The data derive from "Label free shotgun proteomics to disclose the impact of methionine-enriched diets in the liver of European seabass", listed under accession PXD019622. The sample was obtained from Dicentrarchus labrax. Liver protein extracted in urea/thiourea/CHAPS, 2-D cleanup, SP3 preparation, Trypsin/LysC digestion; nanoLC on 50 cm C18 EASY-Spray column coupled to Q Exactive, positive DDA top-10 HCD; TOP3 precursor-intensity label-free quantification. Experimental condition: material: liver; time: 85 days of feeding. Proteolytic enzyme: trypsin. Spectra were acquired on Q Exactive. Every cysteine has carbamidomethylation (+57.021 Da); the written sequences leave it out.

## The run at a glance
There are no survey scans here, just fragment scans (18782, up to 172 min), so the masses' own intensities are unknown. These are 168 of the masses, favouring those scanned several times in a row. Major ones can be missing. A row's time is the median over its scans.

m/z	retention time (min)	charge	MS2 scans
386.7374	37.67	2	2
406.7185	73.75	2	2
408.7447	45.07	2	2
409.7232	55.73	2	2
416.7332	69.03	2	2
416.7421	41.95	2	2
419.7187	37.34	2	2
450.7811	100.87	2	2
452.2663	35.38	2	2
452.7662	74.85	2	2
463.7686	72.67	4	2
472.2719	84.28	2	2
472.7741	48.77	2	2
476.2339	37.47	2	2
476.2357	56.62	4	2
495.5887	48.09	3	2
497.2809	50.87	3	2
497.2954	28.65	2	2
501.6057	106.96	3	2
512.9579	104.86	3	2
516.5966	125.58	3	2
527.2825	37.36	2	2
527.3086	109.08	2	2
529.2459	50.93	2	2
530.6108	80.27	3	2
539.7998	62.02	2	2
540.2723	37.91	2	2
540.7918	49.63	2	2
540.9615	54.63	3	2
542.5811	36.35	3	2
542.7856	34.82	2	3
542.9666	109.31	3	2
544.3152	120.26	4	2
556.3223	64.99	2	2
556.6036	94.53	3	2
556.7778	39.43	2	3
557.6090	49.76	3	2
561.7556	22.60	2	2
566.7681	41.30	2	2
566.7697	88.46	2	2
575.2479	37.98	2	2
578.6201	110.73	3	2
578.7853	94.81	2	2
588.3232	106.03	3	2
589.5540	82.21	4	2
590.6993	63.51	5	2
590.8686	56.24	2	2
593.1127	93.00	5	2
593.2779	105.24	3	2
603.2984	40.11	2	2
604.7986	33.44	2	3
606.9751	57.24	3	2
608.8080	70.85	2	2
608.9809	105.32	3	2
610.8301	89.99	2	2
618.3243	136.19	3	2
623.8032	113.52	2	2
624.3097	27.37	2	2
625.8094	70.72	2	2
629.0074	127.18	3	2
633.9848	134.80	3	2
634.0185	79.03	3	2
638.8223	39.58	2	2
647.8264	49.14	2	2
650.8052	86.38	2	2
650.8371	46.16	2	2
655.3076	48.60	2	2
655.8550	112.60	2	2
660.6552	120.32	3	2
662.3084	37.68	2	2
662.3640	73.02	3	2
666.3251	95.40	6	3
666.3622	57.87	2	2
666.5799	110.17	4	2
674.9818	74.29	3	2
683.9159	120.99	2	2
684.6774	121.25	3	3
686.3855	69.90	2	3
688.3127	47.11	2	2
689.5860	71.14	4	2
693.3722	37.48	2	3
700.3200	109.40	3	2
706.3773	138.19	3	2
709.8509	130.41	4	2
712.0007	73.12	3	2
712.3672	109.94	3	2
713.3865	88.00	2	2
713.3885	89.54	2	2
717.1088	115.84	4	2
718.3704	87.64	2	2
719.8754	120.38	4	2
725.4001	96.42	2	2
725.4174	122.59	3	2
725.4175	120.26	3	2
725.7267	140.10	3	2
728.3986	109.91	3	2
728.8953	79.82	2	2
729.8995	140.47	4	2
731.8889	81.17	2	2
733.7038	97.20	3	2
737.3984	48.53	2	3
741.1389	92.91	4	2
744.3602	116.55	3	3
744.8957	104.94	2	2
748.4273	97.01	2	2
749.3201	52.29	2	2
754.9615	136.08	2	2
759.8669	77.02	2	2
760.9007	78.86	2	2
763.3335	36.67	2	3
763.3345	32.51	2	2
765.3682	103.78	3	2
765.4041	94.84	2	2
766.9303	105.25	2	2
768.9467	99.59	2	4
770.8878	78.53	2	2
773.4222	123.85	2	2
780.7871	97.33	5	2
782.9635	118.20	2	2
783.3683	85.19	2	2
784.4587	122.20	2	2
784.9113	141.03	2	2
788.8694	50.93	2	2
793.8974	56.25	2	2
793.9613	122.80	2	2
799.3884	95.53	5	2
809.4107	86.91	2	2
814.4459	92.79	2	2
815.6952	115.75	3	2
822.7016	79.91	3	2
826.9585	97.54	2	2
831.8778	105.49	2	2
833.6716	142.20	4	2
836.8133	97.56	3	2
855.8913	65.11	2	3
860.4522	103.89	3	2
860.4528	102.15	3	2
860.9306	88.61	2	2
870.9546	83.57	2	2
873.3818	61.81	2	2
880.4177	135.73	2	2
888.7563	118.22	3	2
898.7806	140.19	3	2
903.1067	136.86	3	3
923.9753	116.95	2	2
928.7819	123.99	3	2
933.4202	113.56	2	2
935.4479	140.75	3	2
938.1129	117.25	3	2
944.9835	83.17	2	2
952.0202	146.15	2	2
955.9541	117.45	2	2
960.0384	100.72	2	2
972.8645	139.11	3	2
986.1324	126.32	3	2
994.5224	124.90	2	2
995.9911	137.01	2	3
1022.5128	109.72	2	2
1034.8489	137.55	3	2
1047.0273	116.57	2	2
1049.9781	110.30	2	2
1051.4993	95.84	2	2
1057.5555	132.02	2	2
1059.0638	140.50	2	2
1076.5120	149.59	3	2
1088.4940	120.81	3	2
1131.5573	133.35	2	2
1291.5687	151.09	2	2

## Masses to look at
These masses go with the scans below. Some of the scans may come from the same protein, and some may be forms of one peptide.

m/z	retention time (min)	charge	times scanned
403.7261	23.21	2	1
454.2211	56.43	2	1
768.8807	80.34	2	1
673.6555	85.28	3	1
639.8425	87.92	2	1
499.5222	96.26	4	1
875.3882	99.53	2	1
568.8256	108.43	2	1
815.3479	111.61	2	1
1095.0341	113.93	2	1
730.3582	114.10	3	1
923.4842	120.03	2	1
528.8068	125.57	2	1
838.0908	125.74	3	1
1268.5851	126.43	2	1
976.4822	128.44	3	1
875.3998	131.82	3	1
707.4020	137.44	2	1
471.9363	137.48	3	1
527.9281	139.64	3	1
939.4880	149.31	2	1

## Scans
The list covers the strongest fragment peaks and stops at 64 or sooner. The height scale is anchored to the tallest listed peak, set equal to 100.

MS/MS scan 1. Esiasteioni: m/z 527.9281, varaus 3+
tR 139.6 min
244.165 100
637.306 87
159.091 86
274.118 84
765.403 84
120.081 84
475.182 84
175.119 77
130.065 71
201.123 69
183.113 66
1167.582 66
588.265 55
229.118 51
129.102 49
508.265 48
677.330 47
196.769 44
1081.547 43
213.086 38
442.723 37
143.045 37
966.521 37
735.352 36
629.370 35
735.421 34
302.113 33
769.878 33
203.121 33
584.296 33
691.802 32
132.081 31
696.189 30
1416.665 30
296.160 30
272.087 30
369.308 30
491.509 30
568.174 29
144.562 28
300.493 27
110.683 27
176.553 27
Likeliest peptide: IDWSDSLKEWFR (almost certain, 99%)
Source protein: Chloride channel CLIC-like protein 1 (clcc1, A0A8C4IT41)
Matched peaks:
- y(1), 175.12
- y(3), 508.27
- y(4), 637.31
- y(5), 765.40
- y(9), 1167.58
- y(9)²⁺, 584.30
- y(10)²⁺, 677.33
- b(2), 229.12
- a(2), 201.12
- Imm-F, 120.08
- Imm-W, 159.09

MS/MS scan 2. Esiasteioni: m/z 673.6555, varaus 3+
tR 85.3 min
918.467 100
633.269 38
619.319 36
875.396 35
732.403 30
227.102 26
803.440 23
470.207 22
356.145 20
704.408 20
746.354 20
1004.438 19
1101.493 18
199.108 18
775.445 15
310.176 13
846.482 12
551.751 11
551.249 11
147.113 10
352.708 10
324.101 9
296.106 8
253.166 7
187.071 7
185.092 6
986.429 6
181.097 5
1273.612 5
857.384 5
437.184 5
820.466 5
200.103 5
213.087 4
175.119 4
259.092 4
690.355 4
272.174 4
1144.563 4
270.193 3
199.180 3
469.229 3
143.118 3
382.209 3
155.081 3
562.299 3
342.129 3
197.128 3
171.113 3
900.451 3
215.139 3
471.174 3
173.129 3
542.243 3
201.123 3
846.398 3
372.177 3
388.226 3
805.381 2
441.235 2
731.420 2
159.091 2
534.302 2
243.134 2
Likeliest peptide: LREYGIADPEEIYCYK (almost certain, 99%)
Source protein: Acyl-coenzyme A oxidase (acox1, A0A8C4HYT9)
Matched peaks:
- y(1), 147.11
- y(2), 310.18
- y(3), 470.21
- y(4), 633.27
- y(5), 746.35
- y(6), 875.40
- y(7), 1004.44
- y(8), 1101.49
- y(8)²⁺, 551.25
- b(2), 270.19
- b(4), 562.30
- b(5), 619.32
- b(6), 732.40
- b(7), 803.44
- b(8), 918.47
- b(10), 1144.56
- b(11), 1273.61
- y(6)-H2O, 857.38
- y(7)-H2O, 986.43
- y(8)-H2O²⁺, 542.24
- b(2)-NH3, 253.17
- b(3)-NH3, 382.21
- b(8)-H2O, 900.45
- b(14)-H2O²⁺, 846.40
- a(4), 534.30
- a(6), 704.41
- a(7), 775.45
- internal GI-CO, 143.12
- internal GI, 171.11
- internal DP-CO, 185.09
- internal AD, 187.07
- internal PE-CO, 199.11
- internal DP, 213.09
- internal EI-CO, 215.14
- internal PE, 227.10
- internal EI, 243.13
- internal EE, 259.09
- internal YC-CO, 296.11
- internal YC, 324.10
- internal DPE, 342.13
- internal PEE, 356.15
- internal EEI, 372.18
- internal IYC, 437.18
- internal PEEI, 469.23
- internal DPEE, 471.17
- y(8)²⁺ 13C, 551.75

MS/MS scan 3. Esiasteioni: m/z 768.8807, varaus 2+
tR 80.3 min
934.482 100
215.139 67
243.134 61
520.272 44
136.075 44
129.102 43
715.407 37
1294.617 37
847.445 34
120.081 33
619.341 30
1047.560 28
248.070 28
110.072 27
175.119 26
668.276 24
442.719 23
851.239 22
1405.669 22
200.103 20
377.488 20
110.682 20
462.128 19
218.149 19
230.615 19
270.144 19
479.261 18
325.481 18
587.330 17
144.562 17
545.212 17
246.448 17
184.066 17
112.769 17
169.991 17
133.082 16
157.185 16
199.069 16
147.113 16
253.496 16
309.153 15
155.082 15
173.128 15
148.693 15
Likeliest peptide: IESCLSDLVNTSAK (almost certain, 99%)
Source protein: Conserved oligomeric Golgi complex subunit 4 (cog4, A0A8P4GMH2)
Matched peaks:
- y(1), 147.11
- y(2), 218.15
- y(5), 520.27
- y(6), 619.34
- y(8), 847.45
- y(9), 934.48
- y(10), 1047.56
- y(12), 1294.62
- b(2), 243.13
- y(1)-H2O, 129.10
- y(7)-NH3, 715.41
- y(13)-H2O, 1405.67
- a(2), 215.14
- internal SC, 248.07

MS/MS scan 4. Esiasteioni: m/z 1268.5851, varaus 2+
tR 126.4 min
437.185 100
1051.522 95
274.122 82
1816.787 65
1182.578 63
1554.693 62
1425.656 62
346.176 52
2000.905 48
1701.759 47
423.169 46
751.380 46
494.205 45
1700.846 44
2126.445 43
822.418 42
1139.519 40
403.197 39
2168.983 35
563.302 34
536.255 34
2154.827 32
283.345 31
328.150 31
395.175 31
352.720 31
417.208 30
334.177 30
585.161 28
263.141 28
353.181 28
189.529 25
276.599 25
Likeliest peptide: LCYVALDFENEMGTAATSSSLEK (almost certain, 99%)
Source protein: Actin alpha 2, smooth muscle (acta2, A0A8P4GR11)
Matched peaks:
- y(5), 563.30
- y(7), 751.38
- y(8), 822.42
- y(11), 1051.52
- y(14), 1425.66
- y(15), 1554.69
- y(16), 1701.76
- y(17), 1816.79
- y(19), 2000.91
- b(2), 274.12
- b(3), 437.19
- b(4), 536.26
- internal YV, 263.14
- internal YVA, 334.18
- internal CYV, 423.17
- internal CYVA, 494.21

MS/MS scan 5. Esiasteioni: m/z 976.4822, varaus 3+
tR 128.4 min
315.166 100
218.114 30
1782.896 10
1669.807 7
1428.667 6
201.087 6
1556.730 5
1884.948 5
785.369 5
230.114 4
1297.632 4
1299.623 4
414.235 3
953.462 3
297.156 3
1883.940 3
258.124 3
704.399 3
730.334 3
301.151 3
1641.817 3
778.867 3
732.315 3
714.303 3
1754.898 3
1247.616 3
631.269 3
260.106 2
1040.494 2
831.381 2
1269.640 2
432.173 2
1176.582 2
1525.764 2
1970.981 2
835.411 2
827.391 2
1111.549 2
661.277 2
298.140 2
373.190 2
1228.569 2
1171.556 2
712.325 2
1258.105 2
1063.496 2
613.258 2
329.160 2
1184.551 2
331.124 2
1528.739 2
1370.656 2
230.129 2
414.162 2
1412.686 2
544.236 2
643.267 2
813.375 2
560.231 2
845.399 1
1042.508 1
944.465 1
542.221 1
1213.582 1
Likeliest peptide: WAAGENRPASGSLMQLLTSGGETQAVPAQ (almost certain, 99%)
Source protein: Dihydropteridine reductase (A0A8C4FEM5)
Matched peaks:
- y(2), 218.11
- y(3), 315.17
- y(4), 414.24
- b(2), 258.12
- b(3), 329.16
- b(7), 785.37
- b(9), 953.46
- b(10), 1040.49
- b(12), 1184.55
- b(13), 1297.63
- b(14), 1428.67
- b(15), 1556.73
- b(15)²⁺, 778.87
- b(16), 1669.81
- b(16)²⁺, 835.41
- b(17), 1782.90
- b(18), 1883.94
- b(19), 1970.98
- y(2)-NH3, 201.09
- y(3)-H2O, 297.16
- y(3)-NH3, 298.14
- b(24)-NH3²⁺, 1213.58
- a(2), 230.13
- a(13), 1269.64
- a(15), 1528.74
- a(16), 1641.82
- a(17), 1754.90
- internal TQ, 230.11
- internal MQ, 260.11
- internal TQA, 301.15
- internal SGGE, 331.12
- internal LMQ, 373.19
- b(18) 13C, 1884.95
Apparently also in the isolation window: SVLENYALEDDPIEAFK, 2+, precursor 976.98. Ions: y(6) 704.40, y(9) 1063.50, y(10) 1176.58, y(11) 1247.62

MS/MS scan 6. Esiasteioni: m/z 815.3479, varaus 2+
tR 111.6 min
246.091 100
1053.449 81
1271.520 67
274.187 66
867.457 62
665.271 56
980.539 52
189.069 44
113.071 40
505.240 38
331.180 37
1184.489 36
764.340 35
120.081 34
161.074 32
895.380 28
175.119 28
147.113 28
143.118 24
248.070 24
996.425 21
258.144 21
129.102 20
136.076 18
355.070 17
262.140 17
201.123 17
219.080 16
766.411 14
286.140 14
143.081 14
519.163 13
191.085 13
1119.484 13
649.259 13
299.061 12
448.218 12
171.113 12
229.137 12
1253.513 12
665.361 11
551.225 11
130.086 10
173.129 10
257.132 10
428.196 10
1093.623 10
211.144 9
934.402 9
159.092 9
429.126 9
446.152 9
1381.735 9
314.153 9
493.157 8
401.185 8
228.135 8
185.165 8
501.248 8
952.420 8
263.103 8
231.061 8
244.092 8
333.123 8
Likeliest peptide: GMGLSMGTMVCGWDK (almost certain, 99%)
Source protein: Proteasome subunit beta (A0A8C4NR21)
Matched peaks:
- y(1), 147.11
- y(2), 262.14
- y(3), 448.22
- y(4), 505.24
- y(5), 665.27
- y(6), 764.34
- y(7), 895.38
- y(8), 996.43
- y(9), 1053.45
- y(10), 1184.49
- y(11), 1271.52
- b(2), 189.07
- b(3), 246.09
- y(1)-H2O, 129.10
- y(1)-NH3, 130.09
- y(11)-H2O, 1253.51
- b(5)-H2O, 428.20
- a(2), 161.07
- internal GL-CO, 143.12
- internal GL, 171.11
- internal LS-CO, 173.13
- internal SM-CO, 191.09
- internal LS, 201.12
- internal SM, 219.08
- internal GLS, 258.14
- internal CGWD, 519.16
- Imm-W, 159.09

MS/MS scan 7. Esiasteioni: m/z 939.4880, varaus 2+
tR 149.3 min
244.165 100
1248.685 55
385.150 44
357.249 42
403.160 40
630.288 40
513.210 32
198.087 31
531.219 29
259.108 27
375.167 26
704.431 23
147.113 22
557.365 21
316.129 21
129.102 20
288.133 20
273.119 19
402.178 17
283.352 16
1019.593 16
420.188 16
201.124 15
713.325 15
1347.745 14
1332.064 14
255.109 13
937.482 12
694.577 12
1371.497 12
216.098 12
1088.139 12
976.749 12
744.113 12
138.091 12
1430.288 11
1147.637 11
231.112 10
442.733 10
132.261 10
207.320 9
Likeliest peptide: (pyro)-QFGSQVTENSIFSILPK (almost certain, 99%)
Source protein: Cysteine--tRNA ligase, cytoplasmic (cars1, A0A8C4EUS7)
Matched peaks:
- y(1), 147.11
- y(2), 244.17
- y(3), 357.25
- y(5), 557.37
- y(6), 704.43
- y(10), 1147.64
- y(11), 1248.69
- y(12), 1347.75
- b(2), 259.11
- b(3), 316.13
- b(4), 403.16
- b(5), 531.22
- b(6), 630.29
- y(1)-H2O, 129.10
- b(4)-H2O, 385.15
- b(5)-H2O, 513.21
- b(7)-H2O, 713.33
- a(2), 231.11
- a(3), 288.13
- a(4), 375.17
- internal SQ-H2O, 198.09
- internal VT, 201.12
- internal SQ, 216.10
- internal GSQ-H2O, 255.11
- internal GSQ, 273.12
- internal FGSQ, 420.19

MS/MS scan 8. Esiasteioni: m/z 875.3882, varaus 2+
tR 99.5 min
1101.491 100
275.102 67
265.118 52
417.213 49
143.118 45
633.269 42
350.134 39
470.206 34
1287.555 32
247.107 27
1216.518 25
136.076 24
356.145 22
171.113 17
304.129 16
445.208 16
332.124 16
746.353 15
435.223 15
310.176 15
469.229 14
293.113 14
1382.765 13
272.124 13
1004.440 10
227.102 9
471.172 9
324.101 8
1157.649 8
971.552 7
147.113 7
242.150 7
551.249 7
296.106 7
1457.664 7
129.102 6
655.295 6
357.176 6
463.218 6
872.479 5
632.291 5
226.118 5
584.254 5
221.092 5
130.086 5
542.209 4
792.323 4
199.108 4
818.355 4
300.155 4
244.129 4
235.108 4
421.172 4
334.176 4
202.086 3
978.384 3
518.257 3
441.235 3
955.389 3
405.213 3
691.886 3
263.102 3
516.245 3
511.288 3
Against scan 2, this peptide measures about 269.18 Da lighter. The peaks in common include that scan's y(1), y(2), y(3), y(4), y(5), y(8) and y(8)²⁺. Moved by the same mass: scan 2's b(4) to 293.11 (b(2) here), b(5) to 350.13 (b(3) here), b(6) to 463.22 (b(4) here).
Likeliest peptide: EYGIADPEEIYCYK (almost certain, 99%)
Source protein: Acyl-coenzyme A oxidase (acox1, A0A8C4HYT9)
Matched peaks:
- y(1), 147.11
- y(2), 310.18
- y(3), 470.21
- y(4), 633.27
- y(5), 746.35
- y(8), 1101.49
- y(8)²⁺, 551.25
- y(9), 1216.52
- y(10), 1287.56
- y(12), 1457.66
- b(2), 293.11
- b(3), 350.13
- b(4), 463.22
- y(1)-H2O, 129.10
- y(1)-NH3, 130.09
- b(2)-H2O, 275.10
- b(3)-H2O, 332.12
- b(4)-H2O, 445.21
- b(5)-H2O, 516.25
- a(2), 265.12
- a(4), 435.22
- internal GI-CO, 143.12
- internal GI, 171.11
- internal PE-CO, 199.11
- internal YG, 221.09
- internal PE, 227.10
- internal GIA, 242.15
- internal YC-CO, 296.11
- internal IAD, 300.16
- internal YC, 324.10
- internal YGI, 334.18
- internal PEE, 356.15
- internal GIAD, 357.18
- internal YGIA, 405.21
- internal PEEI, 469.23
- internal DPEE, 471.17
- internal PEEIY, 632.29
- internal PEEIYC, 792.32
- Imm-Y, 136.08

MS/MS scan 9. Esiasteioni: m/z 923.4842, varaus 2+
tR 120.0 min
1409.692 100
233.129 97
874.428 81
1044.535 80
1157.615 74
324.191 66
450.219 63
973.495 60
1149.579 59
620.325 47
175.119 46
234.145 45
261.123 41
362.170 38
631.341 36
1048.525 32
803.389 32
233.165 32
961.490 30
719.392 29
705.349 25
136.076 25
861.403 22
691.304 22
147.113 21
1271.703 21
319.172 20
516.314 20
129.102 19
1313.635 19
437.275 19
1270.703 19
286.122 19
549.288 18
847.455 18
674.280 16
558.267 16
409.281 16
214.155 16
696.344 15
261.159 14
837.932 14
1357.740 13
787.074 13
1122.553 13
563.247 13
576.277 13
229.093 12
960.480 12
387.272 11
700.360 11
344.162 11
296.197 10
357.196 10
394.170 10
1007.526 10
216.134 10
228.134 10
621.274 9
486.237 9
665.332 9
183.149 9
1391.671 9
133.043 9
Likeliest peptide: FLNNSILAVAGDDEIVR (highly likely, 90%)
Source protein: P21-activated protein kinase-interacting protein 1-like (pak1ip1, A0A8C4IT70)
Matched peaks:
- y(1), 175.12
- y(3), 387.27
- y(4), 516.31
- y(5), 631.34
- y(7), 803.39
- y(8), 874.43
- y(9), 973.50
- y(10), 1044.54
- y(11), 1157.62
- y(12), 1270.70
- y(13), 1357.74
- b(2), 261.16
- b(5), 576.28
- b(3)-H2O, 357.20
- b(5)-H2O, 558.27
- b(13)-NH3, 1313.64
- a(2), 233.17
- internal VAG, 228.13
- y(12) 13C, 1271.70

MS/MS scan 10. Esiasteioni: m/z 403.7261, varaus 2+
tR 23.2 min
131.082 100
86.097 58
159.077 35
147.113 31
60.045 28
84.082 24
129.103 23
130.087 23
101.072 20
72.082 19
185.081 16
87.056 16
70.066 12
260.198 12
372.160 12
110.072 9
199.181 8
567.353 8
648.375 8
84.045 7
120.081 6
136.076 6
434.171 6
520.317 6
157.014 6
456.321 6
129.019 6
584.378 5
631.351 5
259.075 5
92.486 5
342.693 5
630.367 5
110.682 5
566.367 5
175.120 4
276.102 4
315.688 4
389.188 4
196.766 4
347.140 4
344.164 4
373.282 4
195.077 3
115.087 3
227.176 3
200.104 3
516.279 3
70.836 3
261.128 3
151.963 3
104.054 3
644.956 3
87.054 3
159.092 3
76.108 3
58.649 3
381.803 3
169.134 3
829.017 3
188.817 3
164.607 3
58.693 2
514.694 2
Likeliest peptide: SAQM(ox)ILK (almost certain, 99%)
Source protein: Acyl-coenzyme A oxidase (acox1, A0A8C4HYT9)
Matched peaks:
- y(1), 147.11
- y(2), 260.20
- y(3), 373.28
- y(4), 520.32
- y(5), 648.38
- b(2), 159.08
- b(4), 434.17
- y(1)-H2O, 129.10
- y(1)-NH3, 130.09
- y(4)-CH4SO, 456.32
- y(5)-CH4SO, 584.38
- y(5)-NH3, 631.35
- a(1), 60.05
- a(2), 131.08
- internal IL-CO, 199.18
- internal AQ, 200.10
- internal IL, 227.18
- internal M(ox)I, 261.13
- internal QM(ox), 276.10
- internal AQM(ox), 347.14
- internal QM(ox)I, 389.19
- Imm-Q-NH3, 84.05
- Imm-K-NH3, 84.08
- Imm-L/I, 86.10
- Imm-Q, 101.07
- Imm-M, 104.05

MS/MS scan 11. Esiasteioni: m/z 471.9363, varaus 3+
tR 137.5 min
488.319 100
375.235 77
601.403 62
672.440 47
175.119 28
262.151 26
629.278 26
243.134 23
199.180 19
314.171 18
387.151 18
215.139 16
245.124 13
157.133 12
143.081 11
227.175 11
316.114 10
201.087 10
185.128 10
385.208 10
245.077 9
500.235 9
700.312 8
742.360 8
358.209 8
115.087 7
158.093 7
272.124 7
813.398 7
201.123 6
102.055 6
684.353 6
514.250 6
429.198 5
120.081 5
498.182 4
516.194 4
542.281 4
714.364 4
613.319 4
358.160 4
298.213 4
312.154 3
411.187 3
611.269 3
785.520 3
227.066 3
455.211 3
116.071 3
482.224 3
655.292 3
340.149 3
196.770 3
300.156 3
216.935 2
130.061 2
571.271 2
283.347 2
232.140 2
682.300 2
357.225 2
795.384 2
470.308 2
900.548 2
Likeliest peptide: LEAAEDIALLLSR (almost certain, 99%)
Source protein: Prohibitin (A0A8P4G4F4)
Matched peaks:
- y(1), 175.12
- y(2), 262.15
- y(3), 375.24
- y(4), 488.32
- y(5), 601.40
- y(6), 672.44
- y(7), 785.52
- y(8), 900.55
- b(2), 243.13
- b(3), 314.17
- b(4), 385.21
- b(5), 514.25
- b(6), 629.28
- b(7), 742.36
- b(8), 813.40
- y(1)-NH3, 158.09
- y(2)-NH3, 245.12
- y(3)-H2O, 357.23
- y(3)-NH3, 358.21
- y(4)-H2O, 470.31
- b(6)-H2O, 611.27
- b(8)-H2O, 795.38
- a(2), 215.14
- a(7), 714.36
- internal AA-CO, 115.09
- internal AA, 143.08
- internal IA-CO, 157.13
- internal IA, 185.13
- internal LL-CO, 199.18
- internal EA, 201.09
- internal LS, 201.12
- internal ED-H2O, 227.07
- internal LL, 227.18
- internal ED, 245.08
- internal EAA, 272.12
- internal IAL, 298.21
- internal DIA, 300.16
- internal AED, 316.11
- internal EDI-H2O, 340.15
- internal EDI, 358.16
- internal AAED, 387.15
- internal AEDI, 429.20
- Imm-E, 102.06

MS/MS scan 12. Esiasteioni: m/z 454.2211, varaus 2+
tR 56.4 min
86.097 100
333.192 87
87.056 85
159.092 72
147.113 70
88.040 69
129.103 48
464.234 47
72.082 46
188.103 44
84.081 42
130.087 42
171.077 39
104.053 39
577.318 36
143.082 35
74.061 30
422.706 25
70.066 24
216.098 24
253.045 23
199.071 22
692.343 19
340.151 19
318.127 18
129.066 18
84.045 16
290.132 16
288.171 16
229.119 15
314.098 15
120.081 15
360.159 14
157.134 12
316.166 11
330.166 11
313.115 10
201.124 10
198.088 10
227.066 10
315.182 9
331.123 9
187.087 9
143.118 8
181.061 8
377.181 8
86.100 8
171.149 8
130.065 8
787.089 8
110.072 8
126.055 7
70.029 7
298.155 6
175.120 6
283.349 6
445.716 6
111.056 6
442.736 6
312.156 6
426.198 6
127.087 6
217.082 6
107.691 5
Likeliest peptide: NTDLMWK (almost certain, 99%)
Source protein: Dihydropteridine reductase (A0A8C4FEM5)
Matched peaks:
- y(1), 147.11
- y(2), 333.19
- y(3), 464.23
- y(4), 577.32
- y(5), 692.34
- b(2), 216.10
- b(3), 331.12
- y(1)-H2O, 129.10
- y(1)-NH3, 130.09
- y(2)-H2O, 315.18
- y(2)-NH3, 316.17
- b(2)-H2O, 198.09
- b(2)-NH3, 199.07
- b(3)-H2O, 313.12
- b(3)-NH3, 314.10
- b(4)-H2O, 426.20
- a(1), 87.06
- a(2), 188.10
- internal DL-CO, 201.12
- internal TD, 217.08
- internal DL, 229.12
- internal MW-CO, 290.13
- internal TDL-H2O, 312.16
- internal MW, 318.13
- internal TDL, 330.17
- internal DLM, 360.16
- Imm-T, 74.06
- Imm-K-NH3, 84.08
- Imm-L/I, 86.10
- Imm-D, 88.04
- Imm-M, 104.05
- Imm-W, 159.09

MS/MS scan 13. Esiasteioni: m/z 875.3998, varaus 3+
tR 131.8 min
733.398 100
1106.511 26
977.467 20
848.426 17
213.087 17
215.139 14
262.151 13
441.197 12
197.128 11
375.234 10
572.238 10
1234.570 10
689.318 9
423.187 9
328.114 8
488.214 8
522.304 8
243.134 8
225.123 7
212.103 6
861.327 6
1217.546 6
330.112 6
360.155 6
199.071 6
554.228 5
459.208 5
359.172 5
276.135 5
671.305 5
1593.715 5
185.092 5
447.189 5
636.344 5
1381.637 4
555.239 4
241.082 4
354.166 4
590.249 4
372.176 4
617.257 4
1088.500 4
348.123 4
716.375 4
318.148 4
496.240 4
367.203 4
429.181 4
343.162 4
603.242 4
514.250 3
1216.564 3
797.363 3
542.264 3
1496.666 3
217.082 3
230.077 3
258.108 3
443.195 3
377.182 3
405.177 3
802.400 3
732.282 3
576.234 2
Likeliest peptide: EIESMVLNDPDFQEEDPNFLSR (almost certain, 99%)
Source protein: Acyl-coenzyme A oxidase (acox1, A0A8C4HYT9)
Matched peaks:
- y(2), 262.15
- y(3), 375.23
- y(4), 522.30
- y(5), 636.34
- y(6), 733.40
- y(6)²⁺, 367.20
- y(7), 848.43
- y(8), 977.47
- y(9), 1106.51
- y(10), 1234.57
- y(11), 1381.64
- y(12), 1496.67
- y(13), 1593.72
- y(13)²⁺, 797.36
- b(2), 243.13
- b(3), 372.18
- b(4), 459.21
- b(5), 590.25
- b(6), 689.32
- b(7), 802.40
- y(6)-NH3, 716.38
- y(9)-H2O, 1088.50
- y(10)-H2O, 1216.56
- y(10)-NH3, 1217.55
- b(2)-H2O, 225.12
- b(3)-H2O, 354.17
- b(4)-H2O, 441.20
- b(5)-H2O, 572.24
- b(6)-H2O, 671.31
- a(2), 215.14
- internal DP-CO, 185.09
- internal ES-H2O, 199.07
- internal PN, 212.10
- internal DP, 213.09
- internal ES, 217.08
- internal ND, 230.08
- internal QE, 258.11
- internal FQ, 276.14
- internal SMV, 318.15
- internal DPD, 328.11
- internal ESM-H2O, 330.11
- internal LND, 343.16
- internal ESM, 348.12
- internal PNF, 359.17
- internal PDF, 360.16
- internal FQE, 405.18
- internal ESMV, 447.19
- internal PDFQ, 488.21
- internal PDFQE, 617.26

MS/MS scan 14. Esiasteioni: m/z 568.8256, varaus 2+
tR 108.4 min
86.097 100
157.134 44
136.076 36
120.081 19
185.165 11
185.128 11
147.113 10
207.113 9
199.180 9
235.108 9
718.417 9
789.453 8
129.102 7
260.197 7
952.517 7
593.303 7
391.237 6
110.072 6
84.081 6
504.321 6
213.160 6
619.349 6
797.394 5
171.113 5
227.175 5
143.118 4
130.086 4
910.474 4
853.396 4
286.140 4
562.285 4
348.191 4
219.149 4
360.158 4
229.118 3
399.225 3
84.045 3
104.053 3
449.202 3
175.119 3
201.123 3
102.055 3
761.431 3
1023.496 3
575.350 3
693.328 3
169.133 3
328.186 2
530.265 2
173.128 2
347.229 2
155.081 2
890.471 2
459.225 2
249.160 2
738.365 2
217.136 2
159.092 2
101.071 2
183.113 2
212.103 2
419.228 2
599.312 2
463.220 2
Likeliest peptide: AIYAVDLMLK (almost certain, 99%)
Source protein: Tubulin tyrosine ligase-like family, member 12 (ttll12, A0A8C4GVU2)
Matched peaks:
- y(1), 147.11
- y(2), 260.20
- y(3), 391.24
- y(4), 504.32
- y(5), 619.35
- y(6), 718.42
- y(7), 789.45
- y(8), 952.52
- b(2), 185.13
- b(3), 348.19
- b(4), 419.23
- y(1)-H2O, 129.10
- y(1)-NH3, 130.09
- a(2), 157.13
- internal AV-CO, 143.12
- internal AV, 171.11
- internal DL-CO, 201.12
- internal YA-CO, 207.11
- internal DL, 229.12
- internal YA, 235.11
- internal AVD, 286.14
- internal VDL, 328.19
- internal DLM, 360.16
- internal AVDL, 399.23
- internal YAVD, 449.20
- internal VDLM, 459.23
- Imm-K-NH3, 84.08
- Imm-L/I, 86.10
- Imm-M, 104.05
- Imm-Y, 136.08

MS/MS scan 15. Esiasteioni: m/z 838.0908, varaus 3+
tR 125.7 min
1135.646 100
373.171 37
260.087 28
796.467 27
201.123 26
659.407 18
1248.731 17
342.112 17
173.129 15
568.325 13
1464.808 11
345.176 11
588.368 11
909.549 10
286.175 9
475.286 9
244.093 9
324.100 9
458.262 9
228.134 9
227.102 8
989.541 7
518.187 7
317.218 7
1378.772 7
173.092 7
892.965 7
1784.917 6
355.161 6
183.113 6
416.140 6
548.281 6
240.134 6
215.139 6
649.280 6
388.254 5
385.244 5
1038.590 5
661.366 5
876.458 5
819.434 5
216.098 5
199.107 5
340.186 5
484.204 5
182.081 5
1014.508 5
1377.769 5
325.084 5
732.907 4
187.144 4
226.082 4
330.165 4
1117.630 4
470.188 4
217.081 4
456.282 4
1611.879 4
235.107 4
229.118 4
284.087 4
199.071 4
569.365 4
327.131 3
Likeliest peptide: ISGDINEGDFSELPELHALSAGLK (almost certain, 99%)
Source protein: Acyl-coenzyme A oxidase (acox1, A0A8C4HYT9)
Matched peaks:
- y(3), 317.22
- y(4), 388.25
- y(5), 475.29
- y(6), 588.37
- y(7), 659.41
- y(8), 796.47
- y(9), 909.55
- y(10), 1038.59
- y(11), 1135.65
- y(11)²⁺, 568.33
- y(12), 1248.73
- y(13), 1377.77
- y(14), 1464.81
- y(14)²⁺, 732.91
- y(15), 1611.88
- b(2), 201.12
- b(4), 373.17
- y(5)-NH3, 458.26
- y(6)-NH3²⁺, 286.18
- y(11)-H2O, 1117.63
- b(2)-H2O, 183.11
- b(3)-H2O, 240.13
- b(4)-H2O, 355.16
- a(2), 173.13
- a(4), 345.18
- internal SE-H2O, 199.07
- internal PE-CO, 199.11
- internal SAG, 216.10
- internal SE, 217.08
- internal NE-H2O, 226.08
- internal PE, 227.10
- internal IN, 228.13
- internal DI, 229.12
- internal FS, 235.11
- internal NE, 244.09
- internal SGD, 260.09
- internal SEL, 330.17
- internal ELP, 340.19
- internal NEGD, 416.14
- internal PELHA, 548.28
- internal PELHAL, 661.37
- y(13) 13C, 1378.77

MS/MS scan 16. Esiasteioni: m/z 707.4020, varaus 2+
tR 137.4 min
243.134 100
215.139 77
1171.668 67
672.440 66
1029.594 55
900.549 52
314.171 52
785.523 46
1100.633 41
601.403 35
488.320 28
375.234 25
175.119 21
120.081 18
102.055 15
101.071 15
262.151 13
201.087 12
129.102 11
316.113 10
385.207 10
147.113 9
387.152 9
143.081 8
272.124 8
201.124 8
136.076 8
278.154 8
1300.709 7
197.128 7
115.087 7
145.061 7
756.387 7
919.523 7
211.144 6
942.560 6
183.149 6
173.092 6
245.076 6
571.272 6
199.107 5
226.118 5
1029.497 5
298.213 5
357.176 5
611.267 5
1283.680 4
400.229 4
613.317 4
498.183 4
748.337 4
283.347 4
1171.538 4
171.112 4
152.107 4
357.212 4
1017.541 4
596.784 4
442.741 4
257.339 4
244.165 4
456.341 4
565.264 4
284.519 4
Same neutral mass as scan 11, in a different charge state and at about the same time. Recurring here: that scan's y(1), y(2), y(3), y(4), y(5), y(6), y(7) and y(8).
Likeliest peptide: LEAAEDIALLLSR (almost certain, 99%)
Source protein: Prohibitin (A0A8P4G4F4)
Matched peaks:
- y(1), 175.12
- y(2), 262.15
- y(3), 375.23
- y(4), 488.32
- y(5), 601.40
- y(6), 672.44
- y(7), 785.52
- y(8), 900.55
- y(9), 1029.59
- y(10), 1100.63
- y(11), 1171.67
- y(12), 1300.71
- b(2), 243.13
- b(3), 314.17
- b(4), 385.21
- y(12)-NH3, 1283.68
- b(6)-H2O, 611.27
- a(2), 215.14
- a(4), 357.21
- internal AA-CO, 115.09
- internal AA, 143.08
- internal EA-CO, 173.09
- internal EA, 201.09
- internal LS, 201.12
- internal ED, 245.08
- internal EAA, 272.12
- internal IAL, 298.21
- internal AED, 316.11
- internal AAED, 387.15
- Imm-E, 102.06

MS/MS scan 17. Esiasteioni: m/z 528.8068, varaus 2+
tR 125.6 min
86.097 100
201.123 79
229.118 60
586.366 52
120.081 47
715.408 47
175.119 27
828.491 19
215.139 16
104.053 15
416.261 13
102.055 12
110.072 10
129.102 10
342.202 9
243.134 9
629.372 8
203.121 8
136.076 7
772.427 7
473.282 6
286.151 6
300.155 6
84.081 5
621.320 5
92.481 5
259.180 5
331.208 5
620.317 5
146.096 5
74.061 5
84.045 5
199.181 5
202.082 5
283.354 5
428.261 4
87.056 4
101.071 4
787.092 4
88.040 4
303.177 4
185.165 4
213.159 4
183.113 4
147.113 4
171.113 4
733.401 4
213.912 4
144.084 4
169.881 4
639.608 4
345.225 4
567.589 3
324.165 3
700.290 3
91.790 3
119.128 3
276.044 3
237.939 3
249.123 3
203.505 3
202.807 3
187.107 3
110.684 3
Likeliest peptide: DLLEGLLQR (almost certain, 99%)
Source protein: G protein-coupled receptor kinase (A0A8P4KCT5)
Matched peaks:
- y(1), 175.12
- y(2), 303.18
- y(3), 416.26
- y(5), 586.37
- y(6), 715.41
- y(7), 828.49
- b(2), 229.12
- b(3), 342.20
- y(2)-NH3, 286.15
- a(1), 88.04
- a(2), 201.12
- internal GL, 171.11
- internal LE-CO, 215.14
- internal LE, 243.13
- internal LEG, 300.16
- Imm-E-H2O, 84.05
- Imm-L/I, 86.10
- Imm-Q, 101.07
- Imm-E, 102.06
Apparently also in the isolation window: HSVMMNFLSNMLR, 3+, precursor 527.26. Ions: b(3) 324.17, y(5) 620.32, b(6) 700.29, y(6) 733.40

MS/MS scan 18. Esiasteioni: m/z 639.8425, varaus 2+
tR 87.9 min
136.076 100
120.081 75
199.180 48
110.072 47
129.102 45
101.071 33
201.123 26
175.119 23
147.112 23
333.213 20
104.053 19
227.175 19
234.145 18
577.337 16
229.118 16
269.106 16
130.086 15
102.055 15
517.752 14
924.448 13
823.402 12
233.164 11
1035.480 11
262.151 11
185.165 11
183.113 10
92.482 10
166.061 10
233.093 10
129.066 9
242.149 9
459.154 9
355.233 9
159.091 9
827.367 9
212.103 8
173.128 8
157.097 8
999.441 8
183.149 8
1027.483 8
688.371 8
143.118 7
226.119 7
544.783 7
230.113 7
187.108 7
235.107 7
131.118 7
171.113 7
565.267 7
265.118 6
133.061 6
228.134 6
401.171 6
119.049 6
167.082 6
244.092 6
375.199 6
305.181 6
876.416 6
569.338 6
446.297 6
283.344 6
Likeliest peptide: LLQTMDMIVSK (almost certain, 99%)
Source protein: Golgi pH regulator (si:ch73-390b10.2, A0A8C4E7N8)
Matched peaks:
- y(1), 147.11
- y(2), 234.15
- y(3), 333.21
- y(4), 446.30
- y(5), 577.34
- y(7), 823.40
- y(8), 924.45
- b(2), 227.18
- b(3), 355.23
- y(1)-H2O, 129.10
- y(1)-NH3, 130.09
- y(9)-NH3, 1035.48
- y(9)-H2O²⁺, 517.75
- a(2), 199.18
- Imm-Q, 101.07
- Imm-M, 104.05

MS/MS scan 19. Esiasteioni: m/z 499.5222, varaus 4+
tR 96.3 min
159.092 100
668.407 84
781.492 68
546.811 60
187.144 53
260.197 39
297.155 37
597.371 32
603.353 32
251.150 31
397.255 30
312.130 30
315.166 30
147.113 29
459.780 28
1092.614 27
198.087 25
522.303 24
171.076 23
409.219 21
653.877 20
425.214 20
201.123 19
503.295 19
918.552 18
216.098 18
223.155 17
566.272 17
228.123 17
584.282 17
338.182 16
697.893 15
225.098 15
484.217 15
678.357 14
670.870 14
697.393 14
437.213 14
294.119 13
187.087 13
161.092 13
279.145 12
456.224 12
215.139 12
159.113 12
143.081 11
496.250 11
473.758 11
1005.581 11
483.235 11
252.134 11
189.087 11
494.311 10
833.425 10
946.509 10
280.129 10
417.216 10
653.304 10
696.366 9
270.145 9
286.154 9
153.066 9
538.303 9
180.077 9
Likeliest peptide: QSVWTSTISSHLASLHLK (almost certain, 99%)
Source protein: Dihydropteridine reductase (A0A8C4FEM5)
Matched peaks:
- y(1), 147.11
- y(2), 260.20
- y(3), 397.26
- y(5), 597.37
- y(6), 668.41
- y(7), 781.49
- y(8), 918.55
- y(8)²⁺, 459.78
- y(9), 1005.58
- y(9)²⁺, 503.30
- y(10), 1092.61
- y(10)²⁺, 546.81
- y(11)²⁺, 603.35
- y(12)²⁺, 653.88
- y(13)²⁺, 697.39
- b(2), 216.10
- b(3), 315.17
- y(10)-NH3²⁺, 538.30
- b(2)-H2O, 198.09
- b(3)-H2O, 297.16
- b(4)-H2O, 483.24
- b(4)-NH3, 484.22
- b(5)-H2O, 584.28
- internal TS-CO, 161.09
- internal TS-H2O, 171.08
- internal TI-CO, 187.14
- internal TS, 189.09
- internal IS, 201.12
- internal TI, 215.14
- internal HL-CO, 223.16
- internal SH, 225.10
- internal HL, 251.15
- internal VW, 286.15
- internal SSH-H2O, 294.12
- internal SSH, 312.13
- internal SHL, 338.18
- internal SHLA, 409.22
- internal ISSH, 425.21
- Imm-W, 159.09
- y(13)²⁺ 13C, 697.89

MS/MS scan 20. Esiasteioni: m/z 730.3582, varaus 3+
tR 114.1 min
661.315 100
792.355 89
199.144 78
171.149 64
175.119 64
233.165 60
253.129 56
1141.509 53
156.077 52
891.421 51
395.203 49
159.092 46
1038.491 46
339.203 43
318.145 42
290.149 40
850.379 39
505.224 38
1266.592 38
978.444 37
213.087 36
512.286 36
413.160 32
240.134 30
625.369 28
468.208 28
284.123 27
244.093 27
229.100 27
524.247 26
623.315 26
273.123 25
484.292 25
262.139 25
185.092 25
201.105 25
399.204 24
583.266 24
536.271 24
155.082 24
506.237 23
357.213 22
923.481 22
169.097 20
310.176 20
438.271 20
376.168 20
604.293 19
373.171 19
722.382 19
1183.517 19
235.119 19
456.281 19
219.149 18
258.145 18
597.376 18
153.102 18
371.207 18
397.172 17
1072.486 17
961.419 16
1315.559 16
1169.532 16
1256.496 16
Likeliest peptide: VVVSAPSPDAPMFVMGVNEDK (almost certain, 99%)
Source protein: Glyceraldehyde-3-phosphate dehydrogenase (gapdhs, A0A8C4DI57)
Matched peaks:
- y(2), 262.14
- y(4), 505.22
- y(5), 604.29
- y(6), 661.32
- y(7), 792.36
- y(8), 891.42
- y(9), 1038.49
- y(10), 1169.53
- y(11), 1266.59
- b(2), 199.14
- b(5), 456.28
- b(10), 923.48
- y(3)-H2O, 373.17
- b(5)-H2O, 438.27
- a(2), 171.15
- internal VSA-H2O, 240.13
- internal VSA, 258.15
- internal PDA, 284.12
- internal VVSA, 357.21
- internal PMF, 376.17
- internal PSPD, 397.17
- internal PSPDA, 468.21

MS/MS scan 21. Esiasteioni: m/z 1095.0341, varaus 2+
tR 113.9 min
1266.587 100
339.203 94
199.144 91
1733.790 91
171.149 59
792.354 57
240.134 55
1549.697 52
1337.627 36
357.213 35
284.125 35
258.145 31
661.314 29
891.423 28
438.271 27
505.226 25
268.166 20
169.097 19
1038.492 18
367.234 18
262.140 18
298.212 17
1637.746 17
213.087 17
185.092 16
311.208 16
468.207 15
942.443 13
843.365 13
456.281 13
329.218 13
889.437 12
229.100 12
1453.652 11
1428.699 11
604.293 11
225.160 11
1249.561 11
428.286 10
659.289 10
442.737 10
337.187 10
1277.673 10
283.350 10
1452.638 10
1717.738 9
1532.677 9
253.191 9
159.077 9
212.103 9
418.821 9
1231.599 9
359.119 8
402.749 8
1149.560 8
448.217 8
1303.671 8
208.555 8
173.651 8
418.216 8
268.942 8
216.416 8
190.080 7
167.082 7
Same neutral mass as scan 20, in a different charge state and at about the same time. Recurring here: that scan's y(2), y(4), y(5), y(6), y(7), y(8), y(9) and y(11).
Likeliest peptide: VVVSAPSPDAPMFVMGVNEDK (almost certain, 99%)
Source protein: Glyceraldehyde-3-phosphate dehydrogenase (gapdhs, A0A8C4DI57)
Matched peaks:
- y(2), 262.14
- y(4), 505.23
- y(5), 604.29
- y(6), 661.31
- y(7), 792.35
- y(8), 891.42
- y(9), 1038.49
- y(11), 1266.59
- y(12), 1337.63
- y(13), 1452.64
- y(14), 1549.70
- y(16), 1733.79
- b(2), 199.14
- b(3), 298.21
- b(5), 456.28
- y(11)-NH3, 1249.56
- y(14)-NH3, 1532.68
- b(4)-H2O, 367.23
- b(5)-H2O, 438.27
- a(2), 171.15
- a(5), 428.29
- internal SA, 159.08
- internal PS-H2O, 167.08
- internal AP, 169.10
- internal PS, 185.09
- internal PD, 213.09
- internal PM, 229.10
- internal VSA-H2O, 240.13
- internal VSA, 258.15
- internal PDA, 284.13
- internal VVSA, 357.21
- internal NED, 359.12
- internal PSPDA, 468.21
- internal PDAPMF, 659.29
- y(13) 13C, 1453.65

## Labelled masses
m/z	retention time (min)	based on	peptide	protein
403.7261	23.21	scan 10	SAQM(ox)ILK	acox1
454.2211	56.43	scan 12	NTDLMWK	Dihydropteridine reductase (A0A8C4FEM5)
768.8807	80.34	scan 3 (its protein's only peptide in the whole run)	IESCLSDLVNTSAK	cog4 (rests on one peptide)
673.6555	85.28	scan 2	LREYGIADPEEIYCYK	acox1
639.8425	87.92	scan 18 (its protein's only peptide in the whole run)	LLQTMDMIVSK	si:ch73-390b10.2 (rests on one peptide)
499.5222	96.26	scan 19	QSVWTSTISSHLASLHLK	Dihydropteridine reductase (A0A8C4FEM5)
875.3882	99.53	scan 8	EYGIADPEEIYCYK	acox1
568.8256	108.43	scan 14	AIYAVDLMLK	ttll12
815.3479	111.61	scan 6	GMGLSMGTMVCGWDK	Proteasome subunit beta (A0A8C4NR21)
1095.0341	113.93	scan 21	VVVSAPSPDAPMFVMGVNEDK	gapdhs
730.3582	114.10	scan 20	VVVSAPSPDAPMFVMGVNEDK	gapdhs
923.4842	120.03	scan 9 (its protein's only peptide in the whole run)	FLNNSILAVAGDDEIVR	pak1ip1 (rests on one peptide)
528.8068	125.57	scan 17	DLLEGLLQR	G protein-coupled receptor kinase (A0A8P4KCT5)
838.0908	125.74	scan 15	ISGDINEGDFSELPELHALSAGLK	acox1
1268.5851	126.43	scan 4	LCYVALDFENEMGTAATSSSLEK	acta2
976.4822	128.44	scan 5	WAAGENRPASGSLMQLLTSGGETQAVPAQ	Dihydropteridine reductase (A0A8C4FEM5)
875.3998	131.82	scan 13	EIESMVLNDPDFQEEDPNFLSR	acox1
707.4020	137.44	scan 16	LEAAEDIALLLSR	Prohibitin (A0A8P4G4F4)
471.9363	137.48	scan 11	LEAAEDIALLLSR	Prohibitin (A0A8P4G4F4)
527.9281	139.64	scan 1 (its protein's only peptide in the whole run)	IDWSDSLKEWFR	clcc1 (rests on one peptide)
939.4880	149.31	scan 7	(pyro)-QFGSQVTENSIFSILPK	cars1

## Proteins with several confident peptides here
- Scans 2, 8, 10, 13 and 15: 5 peptides of Acyl-coenzyme A oxidase (acox1, A0A8C4HYT9). These scans cover residues 35-56, 67-89 and 357-380 of its 663 residues.
- Scans 5, 12 and 19: 3 peptides of Dihydropteridine reductase (A0A8C4FEM5). These scans cover residues 97-121 and 209-237 of its 237 residues.